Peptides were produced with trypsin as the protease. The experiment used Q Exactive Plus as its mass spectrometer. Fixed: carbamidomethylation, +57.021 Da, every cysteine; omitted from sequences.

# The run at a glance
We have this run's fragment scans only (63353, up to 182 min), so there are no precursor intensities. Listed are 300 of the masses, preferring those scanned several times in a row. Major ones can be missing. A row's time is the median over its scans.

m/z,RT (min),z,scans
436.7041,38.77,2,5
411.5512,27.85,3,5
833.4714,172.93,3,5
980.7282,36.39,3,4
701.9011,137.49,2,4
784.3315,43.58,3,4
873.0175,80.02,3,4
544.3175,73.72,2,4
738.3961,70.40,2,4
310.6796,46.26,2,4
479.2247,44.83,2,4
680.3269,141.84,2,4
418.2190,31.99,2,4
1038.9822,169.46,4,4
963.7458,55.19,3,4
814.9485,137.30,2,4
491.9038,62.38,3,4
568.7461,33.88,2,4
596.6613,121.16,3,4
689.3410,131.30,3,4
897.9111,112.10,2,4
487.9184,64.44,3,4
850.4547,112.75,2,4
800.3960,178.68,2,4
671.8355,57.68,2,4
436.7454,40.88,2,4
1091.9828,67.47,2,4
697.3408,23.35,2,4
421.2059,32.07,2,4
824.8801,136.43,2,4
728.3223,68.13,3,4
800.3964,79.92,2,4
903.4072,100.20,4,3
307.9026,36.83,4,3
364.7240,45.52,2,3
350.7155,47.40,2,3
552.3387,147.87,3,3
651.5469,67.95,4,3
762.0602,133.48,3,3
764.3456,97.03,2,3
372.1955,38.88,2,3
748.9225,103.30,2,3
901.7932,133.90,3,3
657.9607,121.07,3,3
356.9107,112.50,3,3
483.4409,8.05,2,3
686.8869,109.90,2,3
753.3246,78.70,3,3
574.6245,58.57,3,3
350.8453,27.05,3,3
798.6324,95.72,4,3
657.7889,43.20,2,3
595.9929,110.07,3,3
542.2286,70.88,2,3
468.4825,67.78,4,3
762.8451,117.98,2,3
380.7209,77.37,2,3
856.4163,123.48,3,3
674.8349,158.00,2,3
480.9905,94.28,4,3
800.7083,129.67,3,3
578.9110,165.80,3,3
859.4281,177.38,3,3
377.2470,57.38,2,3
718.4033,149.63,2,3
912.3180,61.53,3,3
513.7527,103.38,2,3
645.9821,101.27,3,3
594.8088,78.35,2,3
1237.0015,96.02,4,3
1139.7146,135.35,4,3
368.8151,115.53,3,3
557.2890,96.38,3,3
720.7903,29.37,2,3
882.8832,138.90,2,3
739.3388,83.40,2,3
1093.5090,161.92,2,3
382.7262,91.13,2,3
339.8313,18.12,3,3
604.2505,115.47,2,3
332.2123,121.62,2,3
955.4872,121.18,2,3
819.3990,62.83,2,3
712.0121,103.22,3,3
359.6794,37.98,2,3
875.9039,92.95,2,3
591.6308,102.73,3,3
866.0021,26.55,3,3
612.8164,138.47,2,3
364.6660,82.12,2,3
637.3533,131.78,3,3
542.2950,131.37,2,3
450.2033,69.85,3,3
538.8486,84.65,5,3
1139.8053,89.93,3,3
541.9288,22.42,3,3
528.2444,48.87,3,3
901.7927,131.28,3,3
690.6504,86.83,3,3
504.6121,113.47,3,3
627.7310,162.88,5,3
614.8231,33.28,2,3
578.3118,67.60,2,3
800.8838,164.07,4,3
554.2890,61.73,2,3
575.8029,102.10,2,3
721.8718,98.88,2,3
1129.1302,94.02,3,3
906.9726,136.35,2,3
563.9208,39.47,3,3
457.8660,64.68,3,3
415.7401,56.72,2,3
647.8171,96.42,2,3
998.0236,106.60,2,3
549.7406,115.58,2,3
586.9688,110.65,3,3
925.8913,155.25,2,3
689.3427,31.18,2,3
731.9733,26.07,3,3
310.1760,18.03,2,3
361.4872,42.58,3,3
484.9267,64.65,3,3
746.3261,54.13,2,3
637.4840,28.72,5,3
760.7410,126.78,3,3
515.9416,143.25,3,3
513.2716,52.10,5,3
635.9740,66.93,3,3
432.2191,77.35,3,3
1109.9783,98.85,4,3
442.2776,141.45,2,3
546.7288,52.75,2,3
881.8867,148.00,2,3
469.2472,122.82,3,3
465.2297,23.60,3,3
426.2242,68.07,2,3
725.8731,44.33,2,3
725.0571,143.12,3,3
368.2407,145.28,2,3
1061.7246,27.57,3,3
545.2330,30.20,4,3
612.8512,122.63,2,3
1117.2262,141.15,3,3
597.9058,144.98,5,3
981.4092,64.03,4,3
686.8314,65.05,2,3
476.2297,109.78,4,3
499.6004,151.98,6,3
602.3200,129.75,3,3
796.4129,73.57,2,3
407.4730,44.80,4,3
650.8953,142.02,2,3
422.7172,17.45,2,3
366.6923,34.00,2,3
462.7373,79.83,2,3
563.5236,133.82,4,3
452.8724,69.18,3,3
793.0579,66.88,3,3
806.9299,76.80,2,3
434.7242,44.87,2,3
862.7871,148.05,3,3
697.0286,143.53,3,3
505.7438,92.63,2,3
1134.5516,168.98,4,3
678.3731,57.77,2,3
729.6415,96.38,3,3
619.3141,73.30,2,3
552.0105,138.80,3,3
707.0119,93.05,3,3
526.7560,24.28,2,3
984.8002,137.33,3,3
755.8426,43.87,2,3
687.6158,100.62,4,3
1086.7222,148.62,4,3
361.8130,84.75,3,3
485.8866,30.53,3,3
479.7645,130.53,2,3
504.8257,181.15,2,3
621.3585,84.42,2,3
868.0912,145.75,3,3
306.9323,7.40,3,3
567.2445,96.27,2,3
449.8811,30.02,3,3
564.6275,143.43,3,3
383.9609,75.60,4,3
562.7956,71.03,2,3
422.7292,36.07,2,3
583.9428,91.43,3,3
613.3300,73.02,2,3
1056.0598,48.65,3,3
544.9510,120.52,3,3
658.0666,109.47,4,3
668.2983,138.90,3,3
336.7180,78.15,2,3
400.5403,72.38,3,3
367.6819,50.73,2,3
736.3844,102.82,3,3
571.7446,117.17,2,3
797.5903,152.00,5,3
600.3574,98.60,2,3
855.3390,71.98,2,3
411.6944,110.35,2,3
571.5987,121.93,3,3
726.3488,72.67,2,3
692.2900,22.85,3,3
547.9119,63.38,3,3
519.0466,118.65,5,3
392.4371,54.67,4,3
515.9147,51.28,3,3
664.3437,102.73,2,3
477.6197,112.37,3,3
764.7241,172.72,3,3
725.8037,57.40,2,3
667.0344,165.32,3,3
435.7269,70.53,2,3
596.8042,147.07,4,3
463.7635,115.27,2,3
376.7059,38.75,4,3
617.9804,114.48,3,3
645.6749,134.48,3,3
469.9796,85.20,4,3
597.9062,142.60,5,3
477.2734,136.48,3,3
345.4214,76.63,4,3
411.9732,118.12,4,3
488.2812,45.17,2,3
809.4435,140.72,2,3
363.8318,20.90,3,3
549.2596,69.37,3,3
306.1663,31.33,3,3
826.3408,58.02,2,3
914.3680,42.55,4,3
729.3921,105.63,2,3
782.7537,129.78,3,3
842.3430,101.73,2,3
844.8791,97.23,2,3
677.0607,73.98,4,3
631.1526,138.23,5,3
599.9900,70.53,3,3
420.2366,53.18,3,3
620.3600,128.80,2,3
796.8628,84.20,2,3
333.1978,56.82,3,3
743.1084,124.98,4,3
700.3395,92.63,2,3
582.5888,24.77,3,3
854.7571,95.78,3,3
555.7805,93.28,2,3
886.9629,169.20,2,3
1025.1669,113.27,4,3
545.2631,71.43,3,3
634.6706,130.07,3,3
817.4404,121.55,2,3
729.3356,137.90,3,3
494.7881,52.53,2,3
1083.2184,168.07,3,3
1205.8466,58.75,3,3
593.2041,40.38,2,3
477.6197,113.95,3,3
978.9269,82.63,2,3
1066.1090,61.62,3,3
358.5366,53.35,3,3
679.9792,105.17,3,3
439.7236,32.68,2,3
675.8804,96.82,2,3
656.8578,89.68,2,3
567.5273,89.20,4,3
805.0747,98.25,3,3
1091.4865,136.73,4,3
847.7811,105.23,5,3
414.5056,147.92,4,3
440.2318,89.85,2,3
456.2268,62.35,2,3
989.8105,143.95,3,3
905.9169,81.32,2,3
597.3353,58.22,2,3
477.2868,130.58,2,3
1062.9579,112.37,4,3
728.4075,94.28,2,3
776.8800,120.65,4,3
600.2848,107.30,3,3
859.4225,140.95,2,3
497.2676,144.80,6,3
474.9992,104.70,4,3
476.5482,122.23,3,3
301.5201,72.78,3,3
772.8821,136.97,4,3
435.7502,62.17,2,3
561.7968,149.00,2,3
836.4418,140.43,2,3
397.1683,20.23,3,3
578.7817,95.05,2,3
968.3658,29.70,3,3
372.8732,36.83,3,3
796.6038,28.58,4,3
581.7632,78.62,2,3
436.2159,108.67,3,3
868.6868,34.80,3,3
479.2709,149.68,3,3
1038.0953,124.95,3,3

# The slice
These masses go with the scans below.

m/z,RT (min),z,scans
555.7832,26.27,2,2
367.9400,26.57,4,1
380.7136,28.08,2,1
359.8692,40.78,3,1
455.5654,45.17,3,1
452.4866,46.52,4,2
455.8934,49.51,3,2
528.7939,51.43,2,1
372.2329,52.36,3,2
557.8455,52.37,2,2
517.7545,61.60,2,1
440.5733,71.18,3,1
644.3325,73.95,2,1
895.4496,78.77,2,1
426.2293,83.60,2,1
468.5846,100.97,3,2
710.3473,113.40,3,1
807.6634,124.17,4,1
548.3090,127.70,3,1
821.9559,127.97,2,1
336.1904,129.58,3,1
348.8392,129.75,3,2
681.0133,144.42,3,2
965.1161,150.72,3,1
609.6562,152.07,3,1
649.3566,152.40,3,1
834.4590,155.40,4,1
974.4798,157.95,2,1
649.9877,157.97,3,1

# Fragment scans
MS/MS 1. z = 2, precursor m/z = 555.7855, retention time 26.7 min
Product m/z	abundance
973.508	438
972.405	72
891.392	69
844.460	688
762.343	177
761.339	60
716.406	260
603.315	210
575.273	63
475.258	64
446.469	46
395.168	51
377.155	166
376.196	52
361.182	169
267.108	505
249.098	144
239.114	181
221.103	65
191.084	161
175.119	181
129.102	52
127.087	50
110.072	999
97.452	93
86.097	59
What each peak is: y1 +R (175.119); y3 +SN (376.196); y4 +V (475.258); y5 +Q (603.315); y6 +I (716.406); y7 +Q (844.460); y8 +E (973.508); b2 +HE (267.108); b3 +Q (395.168); b2-H2O (249.098); b3-H2O (377.155); a2 (239.114); immonium L/I (86.097); immonium H (110.072)
Assignment: HEQIQVSNR (prob. 0.99)

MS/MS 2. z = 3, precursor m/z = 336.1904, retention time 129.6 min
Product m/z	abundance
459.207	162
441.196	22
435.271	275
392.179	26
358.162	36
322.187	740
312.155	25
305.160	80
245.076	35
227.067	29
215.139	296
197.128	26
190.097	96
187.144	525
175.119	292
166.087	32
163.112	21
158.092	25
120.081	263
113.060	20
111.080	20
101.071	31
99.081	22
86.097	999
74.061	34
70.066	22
What each peak is: y1 +R (175.119); y2 +F (322.187); y3 +L (435.271); b2 +TL (215.139); b4 +ED (459.207); y1-NH3 (158.092); y2-NH3 (305.160); b2-H2O (197.128); b4-H2O (441.196); a1 (74.061); a2 (187.144); int. ED-H2O (227.067); int. ED (245.076); int. LED (358.162); immonium L/I (86.097); immonium F (120.081)
Assignment: TLEDILFR (prob. 0.99)

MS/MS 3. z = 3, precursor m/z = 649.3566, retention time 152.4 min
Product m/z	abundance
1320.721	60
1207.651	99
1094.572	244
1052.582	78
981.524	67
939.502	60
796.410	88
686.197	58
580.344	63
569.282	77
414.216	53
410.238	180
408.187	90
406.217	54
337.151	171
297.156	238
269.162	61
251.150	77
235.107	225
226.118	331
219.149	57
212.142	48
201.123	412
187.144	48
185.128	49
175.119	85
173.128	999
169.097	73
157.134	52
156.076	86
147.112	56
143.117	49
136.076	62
What each peak is: y1 +H (156.076); y2 +L (269.162); y3 +H (406.217); y4 +Y (569.282); y6 +NL (796.410); y9 +GLQ (1094.572); y10 +L (1207.651); b2 +SL (201.123); y2-H2O (251.150); a2 (173.128); int. AL-CO (157.134); int. AL (185.128); int. PQ (226.118); int. PQA (297.156); int. PQAL (410.238); int. PQALLG (580.344); immonium Y (136.076)
Assignment: SLEPQALLGLQNLYHLH (prob. 0.99)

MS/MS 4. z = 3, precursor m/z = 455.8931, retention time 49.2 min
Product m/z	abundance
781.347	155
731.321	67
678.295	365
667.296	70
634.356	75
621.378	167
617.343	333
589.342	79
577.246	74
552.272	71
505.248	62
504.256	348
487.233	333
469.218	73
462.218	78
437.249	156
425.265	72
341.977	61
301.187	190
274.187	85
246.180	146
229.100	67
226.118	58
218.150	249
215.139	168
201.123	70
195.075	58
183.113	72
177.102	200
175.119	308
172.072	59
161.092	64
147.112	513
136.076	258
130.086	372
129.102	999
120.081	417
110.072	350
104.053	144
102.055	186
What each peak is: y1 +K (147.112); y2 +A (218.150); y4 +ED (462.218); y5 +N[Deamidated] (577.246); y6 +T (678.295); b5 (504.256); b6 +I (617.343); y1-H2O (129.102); y1-NH3 (130.086); y2-NH3 (201.123); y7-H2O (731.321); b5-NH3 (487.233); a6 (589.342); int. GN (172.072); immonium E (102.055); immonium F (120.081)
Assignment: KGFGNIATN[Deamidated]EDAK (prob. 0.98)

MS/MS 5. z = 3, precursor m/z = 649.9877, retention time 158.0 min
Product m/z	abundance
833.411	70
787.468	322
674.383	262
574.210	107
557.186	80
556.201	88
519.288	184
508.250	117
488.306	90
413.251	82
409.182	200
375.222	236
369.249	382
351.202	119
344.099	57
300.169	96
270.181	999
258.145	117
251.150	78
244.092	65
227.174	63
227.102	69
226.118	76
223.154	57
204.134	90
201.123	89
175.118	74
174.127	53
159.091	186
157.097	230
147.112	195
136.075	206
What each peak is: y1 +K (147.112); y3 +VE (375.222); y4 +L (488.306); y5 +W (674.383); y6 +L (787.468); b2 +QD (244.092); b5 +ENS (574.210); y2-H2O (258.145); b5-H2O (556.201); b5-NH3 (557.186); int. LLW (413.251); immonium W (159.091)
Assignment: QDENSICNSLLWLVEK (prob. 0.90)

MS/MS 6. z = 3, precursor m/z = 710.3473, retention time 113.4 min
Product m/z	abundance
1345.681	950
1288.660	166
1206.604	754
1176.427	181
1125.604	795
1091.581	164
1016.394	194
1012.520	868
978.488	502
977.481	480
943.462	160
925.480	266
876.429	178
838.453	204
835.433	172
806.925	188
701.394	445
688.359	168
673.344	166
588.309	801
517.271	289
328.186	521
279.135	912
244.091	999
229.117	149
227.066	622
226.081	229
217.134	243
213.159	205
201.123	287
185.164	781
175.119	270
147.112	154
What each peak is: y1 +R (175.119); y4 +NVE (517.271); y5 +A (588.309); y6 +I (701.394); y7 +H (838.453); y8 +S (925.480); y9 +S (1012.520); y10 +L (1125.604); y11 +Y (1288.660); y12 +G (1345.681); y12^2 (673.344); y15^2 +PGL (806.925); y16^2 +G (835.433); y18^2 +TD (943.462); b2 +DQ (244.091); b2-H2O (226.081); b2-NH3 (227.066); int. LS (201.123); int. VE (229.117)
Assignment: DQTDGPGLGYLSSHIANVER (prob. 0.99)

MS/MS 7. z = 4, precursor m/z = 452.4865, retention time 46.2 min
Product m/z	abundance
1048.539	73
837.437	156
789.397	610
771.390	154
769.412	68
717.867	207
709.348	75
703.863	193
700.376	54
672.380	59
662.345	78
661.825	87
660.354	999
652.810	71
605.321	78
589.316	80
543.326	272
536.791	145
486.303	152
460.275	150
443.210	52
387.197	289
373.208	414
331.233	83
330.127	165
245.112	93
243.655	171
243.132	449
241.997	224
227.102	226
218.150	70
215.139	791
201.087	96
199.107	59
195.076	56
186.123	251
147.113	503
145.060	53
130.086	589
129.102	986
What each peak is: y1 +K (147.113); y3 +PE (373.208); y7 (769.412); y9^2 +FR (536.791); y10^2 +H (605.321); y11^2 +N (662.345); b2 +SG (145.060); b4 +KN (387.197); b13^2 (717.867); y1-H2O (129.102); y1-NH3 (130.086); b12-NH3^2 (652.810); b13-NH3^2 (709.348)
Assignment: SGKNPNHFRPEGLPEK (prob. 0.99)

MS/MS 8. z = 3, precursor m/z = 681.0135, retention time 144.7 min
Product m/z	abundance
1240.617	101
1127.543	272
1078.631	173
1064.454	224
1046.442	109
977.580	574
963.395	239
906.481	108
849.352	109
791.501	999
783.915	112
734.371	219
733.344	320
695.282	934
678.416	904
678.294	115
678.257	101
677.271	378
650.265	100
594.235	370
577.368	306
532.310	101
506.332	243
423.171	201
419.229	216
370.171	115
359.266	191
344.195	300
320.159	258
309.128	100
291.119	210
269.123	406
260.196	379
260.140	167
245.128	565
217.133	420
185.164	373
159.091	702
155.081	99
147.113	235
What each peak is: y1 +K (147.113); y2 +L (260.196); y3 +V (359.266); y4 +F (506.332); y5 +A (577.368); y6 +T (678.416); y7 +L (791.501); y8 +W (977.580); y9 +T (1078.631); b3 +GNH (309.128); b5 +GG (423.171); b7 +GN (594.235); b8 +T (695.282); b10 +PG (849.352); b11 +N (963.395); b12 +T (1064.454); b3-H2O (291.119); b8-H2O (677.271); b8-NH3 (678.257); b12-H2O (1046.442); int. PG (155.081); int. PGN (269.123); int. TAF (320.159); int. GNTP (370.171); int. TAFV (419.229); immonium W (159.091)
Assignment: GNHGGGNTPGNTWLTAFVLK (prob. 0.99)

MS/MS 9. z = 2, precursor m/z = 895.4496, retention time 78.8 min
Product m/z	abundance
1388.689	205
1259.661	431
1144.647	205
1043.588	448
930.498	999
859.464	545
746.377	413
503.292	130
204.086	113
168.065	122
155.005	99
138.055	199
What each peak is: y4 (503.292); y6 +NE (746.377); y7 +L (859.464); y8 +A (930.498); y9 +L (1043.588); y10 +T (1144.647); y11 +D (1259.661); y12 +E (1388.689)
Assignment: VSSQEDTLALNEVQTR (prob. 0.99)

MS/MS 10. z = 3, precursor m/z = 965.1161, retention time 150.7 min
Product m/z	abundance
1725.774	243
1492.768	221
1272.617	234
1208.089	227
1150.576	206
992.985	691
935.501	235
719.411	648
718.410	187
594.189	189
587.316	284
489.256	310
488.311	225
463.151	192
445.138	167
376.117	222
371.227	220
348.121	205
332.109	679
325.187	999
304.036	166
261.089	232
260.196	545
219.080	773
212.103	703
What each peak is: y2 +LK (260.196); y4 +VE (488.311); y16^2 (992.985); y19^2 +LTT (1150.576); y20^2 +D (1208.089); y21^2 +E (1272.617); b2 +MS (219.080); b5 +MED (594.189); y3-H2O (371.227); b3-H2O (332.109); int. ME (261.089); int. SME (348.121); int. MED (376.117); int. SMED (463.151)
Assignment: MSMEDLTTPYFRDEELSCTVVELK (prob. 0.90)

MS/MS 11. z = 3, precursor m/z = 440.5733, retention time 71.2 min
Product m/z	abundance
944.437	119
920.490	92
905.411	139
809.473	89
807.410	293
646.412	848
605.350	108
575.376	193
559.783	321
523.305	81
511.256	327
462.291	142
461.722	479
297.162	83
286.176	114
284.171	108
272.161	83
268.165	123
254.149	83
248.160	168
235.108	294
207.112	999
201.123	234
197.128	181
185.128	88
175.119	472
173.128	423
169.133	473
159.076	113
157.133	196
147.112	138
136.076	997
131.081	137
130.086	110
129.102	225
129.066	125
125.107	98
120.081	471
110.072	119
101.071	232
What each peak is: y1 +K (147.112); y2 +H (284.171); y5 +LHA (605.350); y7 +SD (807.410); y8 +L (920.490); b2 +GA (129.066); y1-H2O (129.102); y1-NH3 (130.086); a2 (101.071); immonium H (110.072)
Assignment: GALSALSDLHAHK (prob. 0.90)

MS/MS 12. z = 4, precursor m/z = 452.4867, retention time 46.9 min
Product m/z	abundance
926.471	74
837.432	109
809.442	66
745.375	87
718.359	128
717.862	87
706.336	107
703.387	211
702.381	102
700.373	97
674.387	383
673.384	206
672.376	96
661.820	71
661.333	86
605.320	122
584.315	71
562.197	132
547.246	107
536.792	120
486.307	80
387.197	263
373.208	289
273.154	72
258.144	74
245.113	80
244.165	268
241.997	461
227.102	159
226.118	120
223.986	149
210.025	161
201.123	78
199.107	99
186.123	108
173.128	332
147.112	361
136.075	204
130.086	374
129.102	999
The same precursor as scan 7. The peaks in common include that scan's b4, b13^2, y1, y3, y9^2 and y10^2.
What each peak is: y1 +K (147.112); y3 +PE (373.208); y9^2 (536.792); y10^2 +H (605.320); b3 +SGK (273.154); b4 +N (387.197); b13^2 (717.862); y1-H2O (129.102); y1-NH3 (130.086); y2-H2O (258.144); b13^2 iso1 (718.359)
Assignment: SGKNPNHFRPEGLPEK (prob. 0.90)

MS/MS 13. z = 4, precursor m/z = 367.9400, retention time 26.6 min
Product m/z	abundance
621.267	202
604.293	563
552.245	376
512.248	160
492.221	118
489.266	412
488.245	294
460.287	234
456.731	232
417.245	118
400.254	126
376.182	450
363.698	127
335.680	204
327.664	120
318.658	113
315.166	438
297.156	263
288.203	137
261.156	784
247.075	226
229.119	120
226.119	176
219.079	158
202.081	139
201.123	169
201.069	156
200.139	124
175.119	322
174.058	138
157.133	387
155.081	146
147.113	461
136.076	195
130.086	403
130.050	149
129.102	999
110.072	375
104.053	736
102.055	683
What each peak is: y1 +K (147.113); y4 +ANK (460.287); y6^2 +EH (363.698); y8^2 +AD (456.731); b2 +IS (201.123); b3 +N (315.166); y1-H2O (129.102); y1-NH3 (130.086); y9-H2O^2 (512.248); b3-H2O (297.156); immonium E (102.055); immonium H (110.072)
Assignment: ISNIEADEHANKK (prob. 0.99)

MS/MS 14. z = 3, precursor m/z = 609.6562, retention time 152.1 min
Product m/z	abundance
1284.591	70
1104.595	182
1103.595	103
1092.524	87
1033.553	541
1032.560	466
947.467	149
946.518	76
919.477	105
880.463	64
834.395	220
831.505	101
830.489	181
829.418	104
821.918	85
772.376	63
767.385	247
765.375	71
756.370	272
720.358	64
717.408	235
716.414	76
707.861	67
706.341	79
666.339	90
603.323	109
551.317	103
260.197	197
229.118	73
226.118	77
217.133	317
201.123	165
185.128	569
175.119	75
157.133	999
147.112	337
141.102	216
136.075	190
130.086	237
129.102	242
What each peak is: y1 +K (147.112); y2 +I (260.197); y4 +YQ (551.317); y5 +D (666.339); y6 +T (767.385); y7 +L (880.463); y12^2 (707.861); y13^2 +E (772.376); y14^2 +V (821.918); b2 +AL (185.128); b7 (706.341); b8 +Q (834.395); b9 +L (947.467); y1-H2O (129.102); y1-NH3 (130.086); y9-H2O (1103.595); y9-NH3 (1104.595); a2 (157.133); a9 (919.477); int. VE-CO (201.123); int. VE (229.118); immonium Y (136.075)
Assignment: ALVEGVDQLLTDYQIK and a sodium ion in place of a proton (+21.982 Da), position not fixed by the fragments (prob. 0.90)

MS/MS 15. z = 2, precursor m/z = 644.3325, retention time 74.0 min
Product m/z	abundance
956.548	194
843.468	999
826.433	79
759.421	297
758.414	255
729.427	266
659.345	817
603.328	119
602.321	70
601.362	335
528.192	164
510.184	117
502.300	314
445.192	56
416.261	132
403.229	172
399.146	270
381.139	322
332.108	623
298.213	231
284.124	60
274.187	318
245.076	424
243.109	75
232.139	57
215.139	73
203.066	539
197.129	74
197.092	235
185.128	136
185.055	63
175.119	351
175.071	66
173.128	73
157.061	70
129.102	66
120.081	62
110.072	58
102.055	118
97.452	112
What each peak is: y1 +R (175.119); y2 +V (274.187); y3 +E (403.229); y4 +V (502.300); y5 +V (601.362); y6 +Q (729.427); y7 +N (843.468); y8 +I (956.548); b2 +SD (203.066); b3 +E (332.108); b4 +I (445.192); y7-NH3 (826.433); b2-H2O (185.055); a2 (175.071); int. NQ (243.109); int. DE (245.076); immonium E (102.055)
Assignment: SDEINQVVEVR (prob. 0.99)

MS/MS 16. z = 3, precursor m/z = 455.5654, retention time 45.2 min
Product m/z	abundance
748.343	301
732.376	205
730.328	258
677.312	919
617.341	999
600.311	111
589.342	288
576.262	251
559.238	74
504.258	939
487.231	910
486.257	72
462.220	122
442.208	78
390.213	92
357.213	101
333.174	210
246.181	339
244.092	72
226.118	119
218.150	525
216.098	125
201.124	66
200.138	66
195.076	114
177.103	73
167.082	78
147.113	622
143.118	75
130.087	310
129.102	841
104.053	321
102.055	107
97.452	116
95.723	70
Relative to scan 4, this peptide measures about 0.98 Da lighter. Recurring here: that scan's b5, b6, y1, y2 and y4. Shifted by that mass: scan 4's y5 to 576.262, y6 to 677.312.
What each peak is: y1 +K (147.113); y2 +A (218.150); y3 +D (333.174); y4 +E (462.220); y5 +N (576.262); y6 +T (677.312); y7 +A (748.343); b4 (390.213); b5 +N (504.258); b6 +I (617.341); y1-H2O (129.102); y1-NH3 (130.087); y2-H2O (200.138); y2-NH3 (201.124); y5-NH3 (559.238); y7-H2O (730.328); b5-NH3 (487.231); b6-NH3 (600.311); a6 (589.342); int. TN (216.098); int. NE (244.092); immonium E (102.055)
Assignment: KGFGNIATNEDAK (prob. 0.99)

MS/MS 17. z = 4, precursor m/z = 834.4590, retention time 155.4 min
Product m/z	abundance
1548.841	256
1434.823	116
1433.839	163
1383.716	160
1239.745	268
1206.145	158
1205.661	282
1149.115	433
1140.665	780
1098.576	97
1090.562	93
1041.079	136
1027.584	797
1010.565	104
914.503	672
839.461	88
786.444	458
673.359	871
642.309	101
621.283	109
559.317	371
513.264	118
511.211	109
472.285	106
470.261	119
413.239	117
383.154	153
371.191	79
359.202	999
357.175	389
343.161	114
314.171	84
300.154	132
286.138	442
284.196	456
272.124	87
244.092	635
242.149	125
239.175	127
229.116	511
What each peak is: y3 +PSR (359.202); y4 +I (472.285); y5 +S (559.317); y6 +N (673.359); y7 +L (786.444); y8 +Q (914.503); y9 +L (1027.584); y10 +I (1140.665); y11 +V (1239.745); y13 +GH (1433.839); y14 +D (1548.841); y18^2 (1041.079); y19^2 +D (1098.576); y20^2 +T (1149.115); y21^2 +L (1205.661); y24^2 +DQL (1383.716); b3 +ALV (284.196); b4 +E (413.239); b5 +G (470.261); y9-NH3 (1010.565); int. VE (229.116); int. QL (242.149); int. DQ (244.092); int. GVD (272.124); int. VEG (286.138); int. VDQ (343.161); int. DQL (357.175)
Assignment: ALVEGVDQLLTDYQIKDGHVILQLNSIPSR (prob. 0.99)

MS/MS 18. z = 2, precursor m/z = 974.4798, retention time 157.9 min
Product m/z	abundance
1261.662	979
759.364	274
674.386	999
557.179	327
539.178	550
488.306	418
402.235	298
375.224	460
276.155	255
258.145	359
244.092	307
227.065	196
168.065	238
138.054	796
The same neutral mass as scan 5, in a different charge state and at about the same time. Shared peaks include that scan's b2, y3, y4 and y5.
What each peak is: y2 +EK (276.155); y3 +V (375.224); y4 +L (488.306); y5 +W (674.386); y10 (1261.662); b2 +QD (244.092); y2-H2O (258.145); b2-NH3 (227.065); b5-NH3 (557.179)
Assignment: QDENSICNSLLWLVEK (prob. 0.90)

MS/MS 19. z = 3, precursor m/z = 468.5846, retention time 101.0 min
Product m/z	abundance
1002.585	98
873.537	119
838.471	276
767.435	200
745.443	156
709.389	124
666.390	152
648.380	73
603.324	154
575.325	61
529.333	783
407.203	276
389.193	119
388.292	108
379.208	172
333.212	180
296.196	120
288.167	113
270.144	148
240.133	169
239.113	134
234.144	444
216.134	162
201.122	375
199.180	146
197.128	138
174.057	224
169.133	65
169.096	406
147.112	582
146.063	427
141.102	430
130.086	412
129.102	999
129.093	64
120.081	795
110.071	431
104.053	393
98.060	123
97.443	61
What each peak is: y1 +K (147.112); y3 +LK (388.292); y6 +IED (745.443); y7 +K (873.537); y8 +E (1002.585); b1 +[Acetyl]-M (174.057); y1-H2O (129.102); y1-NH3 (130.086); a1 (146.063); immonium M (104.053)
Assignment: [Acetyl]-MDIEKIEDLKK (prob. 0.99)

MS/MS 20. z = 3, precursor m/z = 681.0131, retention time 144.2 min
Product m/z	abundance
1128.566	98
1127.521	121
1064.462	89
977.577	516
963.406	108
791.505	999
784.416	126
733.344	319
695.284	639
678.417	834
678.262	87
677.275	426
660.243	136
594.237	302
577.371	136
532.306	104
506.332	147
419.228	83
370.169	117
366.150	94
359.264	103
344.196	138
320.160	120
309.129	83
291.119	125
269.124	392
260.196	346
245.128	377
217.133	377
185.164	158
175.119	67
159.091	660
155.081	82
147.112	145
Same precursor as scan 8. Recurring here: that scan's y1, y2, y3, y4, y5, y6, y7 and y8.
What each peak is: y1 +K (147.112); y2 +L (260.196); y3 +V (359.264); y4 +F (506.332); y5 +A (577.371); y6 +T (678.417); y7 +L (791.505); y8 +W (977.577); b3 +GNH (309.129); b4 +G (366.150); b7 +GGN (594.237); b8 +T (695.284); b11 +PGN (963.406); b12 +T (1064.462); b3-H2O (291.119); b8-H2O (677.275); b8-NH3 (678.262); int. PG (155.081); int. PGN (269.124); int. TAF (320.160); int. GNTP (370.169); int. TAFV (419.228); immonium W (159.091)
Assignment: GNHGGGNTPGNTWLTAFVLK (prob. 0.99)

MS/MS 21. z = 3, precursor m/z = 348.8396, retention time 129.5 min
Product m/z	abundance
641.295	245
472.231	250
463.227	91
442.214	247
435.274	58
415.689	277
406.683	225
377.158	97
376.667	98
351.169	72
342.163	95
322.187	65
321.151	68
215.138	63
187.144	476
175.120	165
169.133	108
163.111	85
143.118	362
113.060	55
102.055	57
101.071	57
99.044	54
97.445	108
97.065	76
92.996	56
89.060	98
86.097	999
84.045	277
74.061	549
Relative to scan 2, this peptide measures about 37.95 Da heavier. The peaks in common include scan 2's b2, y1, y2 and y3.
What each peak is: y1 +R (175.120); y2 +F (322.187); y3 +L (435.274); y5^2 +D[Cation:Ca]I (351.169); y6^2 +E (415.689); y7^2 +L (472.231); b2 +TL (215.138); y5-H2O^2 (342.163); y6-H2O^2 (406.683); y7-H2O^2 (463.227); a1 (74.061); a2 (187.144); immonium E-H2O (84.045); immonium L/I (86.097); immonium E (102.055)
Assignment: TLEDILFR with a calcium ion in place of two protons (+37.947 Da) (unlocalised) (prob. 0.90)

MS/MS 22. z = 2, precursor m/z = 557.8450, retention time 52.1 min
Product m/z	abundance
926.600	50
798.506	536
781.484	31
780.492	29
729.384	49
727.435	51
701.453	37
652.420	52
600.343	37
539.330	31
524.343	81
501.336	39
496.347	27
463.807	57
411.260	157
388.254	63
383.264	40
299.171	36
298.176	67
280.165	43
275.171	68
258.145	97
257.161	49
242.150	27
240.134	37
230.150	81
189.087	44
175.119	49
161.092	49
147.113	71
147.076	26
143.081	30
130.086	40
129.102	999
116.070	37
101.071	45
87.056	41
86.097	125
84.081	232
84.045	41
What each peak is: y1 +K (147.113); y2 +Q (275.171); y3 +I (388.254); y4 +L (501.336); y6 +SL (701.453); y7 +P (798.506); y8 +K (926.600); y8^2 (463.807); b2 +ST (189.087); b7 (727.435); y1-H2O (129.102); y1-NH3 (130.086); y2-H2O (257.161); y2-NH3 (258.145); y7-H2O (780.492); y7-NH3 (781.484); b3-H2O (299.171); a2 (161.092); int. PSL-H2O (280.165); int. PSL (298.176); int. PSLL (411.260); int. PSLLI (524.343); immonium Q-NH3 (84.045); immonium K-NH3 (84.081); immonium L/I (86.097); immonium Q (101.071)
Assignment: STKPSLLIQK (prob. 0.99)

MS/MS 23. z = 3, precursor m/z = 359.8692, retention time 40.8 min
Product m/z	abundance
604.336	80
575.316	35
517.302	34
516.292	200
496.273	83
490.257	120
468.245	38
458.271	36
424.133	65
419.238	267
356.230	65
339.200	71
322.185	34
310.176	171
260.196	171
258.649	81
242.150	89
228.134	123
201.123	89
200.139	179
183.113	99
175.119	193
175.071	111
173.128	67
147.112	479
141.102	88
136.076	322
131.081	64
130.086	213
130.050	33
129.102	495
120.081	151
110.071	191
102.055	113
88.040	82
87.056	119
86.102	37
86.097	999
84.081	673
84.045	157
What each peak is: y1 +K (147.112); y2 +Y (310.176); y4 +SV (496.273); b3 +KLN (356.230); y1-H2O (129.102); y1-NH3 (130.086); y5-H2O (575.316); b3-NH3 (339.200); b4-NH3 (468.245); immonium E-H2O (84.045); immonium K-NH3 (84.081); immonium L/I (86.097); immonium N (87.056); immonium E (102.055); immonium Y (136.076)
Assignment: KLNEPSVYK (prob. 0.99)

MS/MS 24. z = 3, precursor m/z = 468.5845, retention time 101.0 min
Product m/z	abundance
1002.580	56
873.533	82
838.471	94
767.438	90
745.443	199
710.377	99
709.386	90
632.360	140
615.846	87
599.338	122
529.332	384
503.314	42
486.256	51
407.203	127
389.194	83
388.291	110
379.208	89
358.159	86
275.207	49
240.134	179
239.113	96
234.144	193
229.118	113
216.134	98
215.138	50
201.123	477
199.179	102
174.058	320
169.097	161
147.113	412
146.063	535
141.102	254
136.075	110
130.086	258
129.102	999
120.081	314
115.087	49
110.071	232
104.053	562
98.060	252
Same precursor as scan 19 and at about the same time. Shared peaks include that scan's b1, y1, y3, y6, y7 and y8.
What each peak is: y1 +K (147.113); y2 +K (275.207); y3 +L (388.291); y4 +D (503.314); y5 +E (632.360); y6 +I (745.443); y7 +K (873.533); y8 +E (1002.580); y10^2 +DI (615.846); b1 +[Acetyl]-M (174.058); y1-H2O (129.102); y1-NH3 (130.086); a1 (146.063); int. DIE (358.159); int. DIEK (486.256); immonium M (104.053)
Assignment: [Acetyl]-MDIEKIEDLKK (prob. 0.99)

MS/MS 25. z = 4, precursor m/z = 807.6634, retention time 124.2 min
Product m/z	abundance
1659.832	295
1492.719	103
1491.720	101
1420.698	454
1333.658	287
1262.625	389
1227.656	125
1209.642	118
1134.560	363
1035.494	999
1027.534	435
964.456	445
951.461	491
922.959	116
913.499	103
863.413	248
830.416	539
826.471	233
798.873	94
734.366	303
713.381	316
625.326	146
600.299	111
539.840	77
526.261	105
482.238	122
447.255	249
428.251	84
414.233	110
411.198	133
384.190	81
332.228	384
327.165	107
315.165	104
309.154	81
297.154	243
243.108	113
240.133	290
What each peak is: y3 +GKK (332.228); y4 +D (447.255); y7 +TAD (734.366); y8 +E (863.413); y9 +T (964.456); y10 +A (1035.494); y11 +V (1134.560); y12 +Q (1262.625); y13 +A (1333.658); y14 +S (1420.698); y15 +A (1491.720); y17^2 +PA (830.416); y20^2 +GGA (922.959); y21^2 +G (951.461); b4 (414.233); b6 +EG (600.299); b7 +L (713.381); b8 +L (826.471); b9 +S (913.499); b10 +N (1027.534); b12 +LS (1227.656); b12-H2O (1209.642); int. APA (240.133); int. GGGA (243.108); int. GAPA (297.154); int. LSN (315.165); int. PAAS (327.165); int. LLSN (428.251); int. PAASAQ (526.261); y15 iso1 (1492.719)
Assignment: GKDIEGLLSNLSVGGGAPAASAQVATETADDGKK (prob. 0.99)

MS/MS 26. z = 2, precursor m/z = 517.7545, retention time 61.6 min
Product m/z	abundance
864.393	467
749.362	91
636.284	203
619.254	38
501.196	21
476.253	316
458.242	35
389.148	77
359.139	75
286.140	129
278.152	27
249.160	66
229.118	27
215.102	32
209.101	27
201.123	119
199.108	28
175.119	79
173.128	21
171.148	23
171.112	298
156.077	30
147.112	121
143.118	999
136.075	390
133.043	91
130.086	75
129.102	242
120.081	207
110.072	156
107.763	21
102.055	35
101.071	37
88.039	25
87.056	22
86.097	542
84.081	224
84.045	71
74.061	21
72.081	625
What each peak is: y1 +K (147.112); y2 +M (278.152); y4 +PT (476.253); y5 +C (636.284); y6 +I (749.362); y7 +D (864.393); b2 +AV (171.112); b3 +D (286.140); y1-H2O (129.102); y1-NH3 (130.086); y4-H2O (458.242); y5-NH3 (619.254); a2 (143.118); int. PT (199.108); int. DI-CO (201.123); int. VD (215.102); int. DI (229.118); int. CPT (359.139); int. DIC (389.148); immonium V (72.081); immonium T (74.061); immonium K-NH3 (84.081); immonium L/I (86.097); immonium D (88.039); immonium C(cam) (133.043)
Assignment: AVDICPTMK (prob. 0.99)

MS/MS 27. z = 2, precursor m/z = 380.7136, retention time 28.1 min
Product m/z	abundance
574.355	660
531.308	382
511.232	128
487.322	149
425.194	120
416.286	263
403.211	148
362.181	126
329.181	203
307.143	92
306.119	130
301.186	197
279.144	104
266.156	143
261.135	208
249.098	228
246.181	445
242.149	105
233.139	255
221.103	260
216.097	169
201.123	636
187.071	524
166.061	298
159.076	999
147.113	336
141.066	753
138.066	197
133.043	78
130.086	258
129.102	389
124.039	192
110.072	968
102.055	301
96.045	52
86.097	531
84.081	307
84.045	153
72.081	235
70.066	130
What each peak is: y1 +K (147.113); y2 +V (246.181); y4 +GI (416.286); y5 +A (487.322); y6 +S (574.355); b2 +GE (187.071); y1-H2O (129.102); y1-NH3 (130.086); a2 (159.076); int. SAG (216.097); int. AGI (242.149); int. SAGI (329.181); immonium V (72.081); immonium E-H2O (84.045); immonium K-NH3 (84.081); immonium L/I (86.097); immonium E (102.055)
Assignment: GESAGIVK (prob. 0.98)

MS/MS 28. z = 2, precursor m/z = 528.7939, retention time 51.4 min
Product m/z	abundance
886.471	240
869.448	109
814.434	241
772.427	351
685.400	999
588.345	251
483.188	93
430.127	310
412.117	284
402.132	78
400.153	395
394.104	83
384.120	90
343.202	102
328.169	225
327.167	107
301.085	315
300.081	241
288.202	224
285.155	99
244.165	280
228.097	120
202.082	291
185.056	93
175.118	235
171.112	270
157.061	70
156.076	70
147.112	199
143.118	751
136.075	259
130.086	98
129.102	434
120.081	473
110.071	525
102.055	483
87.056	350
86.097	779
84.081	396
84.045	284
What each peak is: y1 +R (175.118); y5 (588.345); y6 +P (685.400); y6^2 (343.202); y7 +S (772.427); y8 +N (886.471); b2 +GL (171.112); b3 +N (285.155); y8-NH3 (869.448); a2 (143.118); immonium Q-NH3 (84.045); immonium L/I (86.097); immonium N (87.056)
Assignment: GLNSPSVQVR (prob. 0.99)

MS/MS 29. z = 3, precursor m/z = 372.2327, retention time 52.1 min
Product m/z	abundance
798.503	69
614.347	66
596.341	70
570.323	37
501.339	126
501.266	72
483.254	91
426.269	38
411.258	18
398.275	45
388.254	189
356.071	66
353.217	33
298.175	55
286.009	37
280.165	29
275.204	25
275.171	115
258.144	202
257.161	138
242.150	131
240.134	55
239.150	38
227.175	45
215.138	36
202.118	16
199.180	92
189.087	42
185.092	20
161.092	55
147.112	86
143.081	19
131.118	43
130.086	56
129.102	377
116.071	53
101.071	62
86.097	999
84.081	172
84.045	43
Same neutral mass as scan 22, in a different charge state and at about the same time. Shared peaks include scan 22's b2, y1, y2, y3, y4 and y7.
What each peak is: y1 +K (147.112); y2 +Q (275.171); y3 +I (388.254); y4 +L (501.339); y7 +PSL (798.503); b2 +ST (189.087); b5 +KPS (501.266); b6 +L (614.347); y1-H2O (129.102); y1-NH3 (130.086); y2-H2O (257.161); y2-NH3 (258.144); b5-H2O (483.254); b6-H2O (596.341); a2 (161.092); int. PS (185.092); int. LL-CO (199.180); int. LL (227.175); int. IQ (242.150); int. PSL-H2O (280.165); int. PSL (298.175); int. PSLL (411.258); int. KPSL (426.269); immonium Q-NH3 (84.045); immonium K-NH3 (84.081); immonium L/I (86.097); immonium Q (101.071)
Assignment: STKPSLLIQK (prob. 0.99)

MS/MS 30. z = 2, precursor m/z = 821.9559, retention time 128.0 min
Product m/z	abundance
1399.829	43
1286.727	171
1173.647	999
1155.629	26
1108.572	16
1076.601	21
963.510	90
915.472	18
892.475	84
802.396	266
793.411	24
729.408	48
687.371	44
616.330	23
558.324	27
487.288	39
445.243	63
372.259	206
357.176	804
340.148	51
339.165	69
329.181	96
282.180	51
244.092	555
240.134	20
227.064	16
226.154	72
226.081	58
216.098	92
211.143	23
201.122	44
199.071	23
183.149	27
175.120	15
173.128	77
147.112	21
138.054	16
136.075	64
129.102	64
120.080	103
What each peak is: y1 +K (147.112); y3 +PK (372.259); y4 +D (487.288); y5 +E (616.330); y6 +I (729.408); y7 +Y (892.475); y8 +A (963.510); y9 +L (1076.601); y10 +P (1173.647); y11 +L (1286.727); y12 +L (1399.829); b2 +NE (244.092); b3 +L (357.176); y1-H2O (129.102); y10-H2O (1155.629); b2-H2O (226.081); b2-NH3 (227.064); b3-H2O (339.165); b3-NH3 (340.148); a2 (216.098); a3 (329.181); int. LP-CO (183.149); int. LP (211.143); int. PK (226.154); int. PLA (282.180); int. PLAY (445.243); int. PLAYI (558.324); int. PLAYIE (687.371); immonium Y (136.075)
Assignment: NELLPLAYIEDPKK (prob. 0.99)

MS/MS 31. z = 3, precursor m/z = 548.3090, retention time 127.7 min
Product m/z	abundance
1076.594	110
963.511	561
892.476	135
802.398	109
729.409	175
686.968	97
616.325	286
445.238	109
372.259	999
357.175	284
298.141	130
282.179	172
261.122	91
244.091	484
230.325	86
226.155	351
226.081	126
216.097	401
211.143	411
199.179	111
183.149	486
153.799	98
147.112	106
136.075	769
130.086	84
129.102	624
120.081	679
Same neutral mass as scan 30, in a different charge state and at about the same time. Shared peaks include scan 30's b3, y1, y3, y5, y6, y7, y8 and y9.
What each peak is: y1 +K (147.112); y3 +PK (372.259); y5 +ED (616.325); y6 +I (729.409); y7 +Y (892.476); y8 +A (963.511); y9 +L (1076.594); b2 +NE (244.091); b3 +L (357.175); y1-H2O (129.102); y1-NH3 (130.086); b2-H2O (226.081); a2 (216.097); int. LP-CO (183.149); int. LP (211.143); int. PK (226.155); int. PLA (282.179); immonium Y (136.075)
Assignment: NELLPLAYIEDPKK (prob. 0.99)

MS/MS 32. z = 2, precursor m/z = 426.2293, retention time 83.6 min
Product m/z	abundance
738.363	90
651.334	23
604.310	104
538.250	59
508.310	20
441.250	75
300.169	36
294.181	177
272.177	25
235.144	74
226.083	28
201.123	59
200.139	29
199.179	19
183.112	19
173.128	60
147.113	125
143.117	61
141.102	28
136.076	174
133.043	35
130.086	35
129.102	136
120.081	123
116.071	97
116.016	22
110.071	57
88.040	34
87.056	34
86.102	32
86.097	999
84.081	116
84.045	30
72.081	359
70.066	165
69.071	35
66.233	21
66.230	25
What each peak is: y1 +K (147.113); y2 +F (294.181); y4 +DE (538.250); y5 +I (651.334); y6 +S (738.363); b2 +IS (201.123); y1-H2O (129.102); y1-NH3 (130.086); b2-H2O (183.112); a2 (173.128); immonium E-H2O (84.045); immonium K-NH3 (84.081); immonium L/I (86.097); immonium D (88.040); immonium F (120.081)
Assignment: ISIDEFK (prob. 0.85); anything else (prob. 0.15)

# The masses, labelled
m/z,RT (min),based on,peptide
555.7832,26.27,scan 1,HEQIQVSNR
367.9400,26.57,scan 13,ISNIEADEHANKK
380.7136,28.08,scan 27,GESAGIVK
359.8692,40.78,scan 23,KLNEPSVYK
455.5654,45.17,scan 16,KGFGNIATNEDAK
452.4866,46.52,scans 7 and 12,SGKNPNHFRPEGLPEK
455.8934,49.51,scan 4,KGFGNIATN[Deamidated]EDAK
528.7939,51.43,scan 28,GLNSPSVQVR
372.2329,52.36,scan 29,STKPSLLIQK
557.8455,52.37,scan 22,STKPSLLIQK
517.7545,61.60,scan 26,AVDICPTMK
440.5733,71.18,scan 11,GALSALSDLHAHK
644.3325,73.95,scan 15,SDEINQVVEVR
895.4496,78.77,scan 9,VSSQEDTLALNEVQTR
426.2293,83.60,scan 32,ISIDEFK
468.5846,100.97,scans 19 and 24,[Acetyl]-MDIEKIEDLKK
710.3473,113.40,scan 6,DQTDGPGLGYLSSHIANVER
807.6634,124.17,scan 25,GKDIEGLLSNLSVGGGAPAASAQVATETADDGKK
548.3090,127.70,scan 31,NELLPLAYIEDPKK
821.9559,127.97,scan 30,NELLPLAYIEDPKK
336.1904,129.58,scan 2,TLEDILFR
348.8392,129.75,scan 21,"TLEDILFR, carrying a calcium ion in place of two protons (+37.947 Da) at an undetermined site"
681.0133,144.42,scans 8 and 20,GNHGGGNTPGNTWLTAFVLK
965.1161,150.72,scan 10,MSMEDLTTPYFRDEELSCTVVELK
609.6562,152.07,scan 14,"ALVEGVDQLLTDYQIK and a sodium ion in place of a proton (+21.982 Da), position not fixed by the fragments"
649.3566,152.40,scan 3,SLEPQALLGLQNLYHLH
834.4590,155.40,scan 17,ALVEGVDQLLTDYQIKDGHVILQLNSIPSR
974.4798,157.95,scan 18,QDENSICNSLLWLVEK
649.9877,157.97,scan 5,QDENSICNSLLWLVEK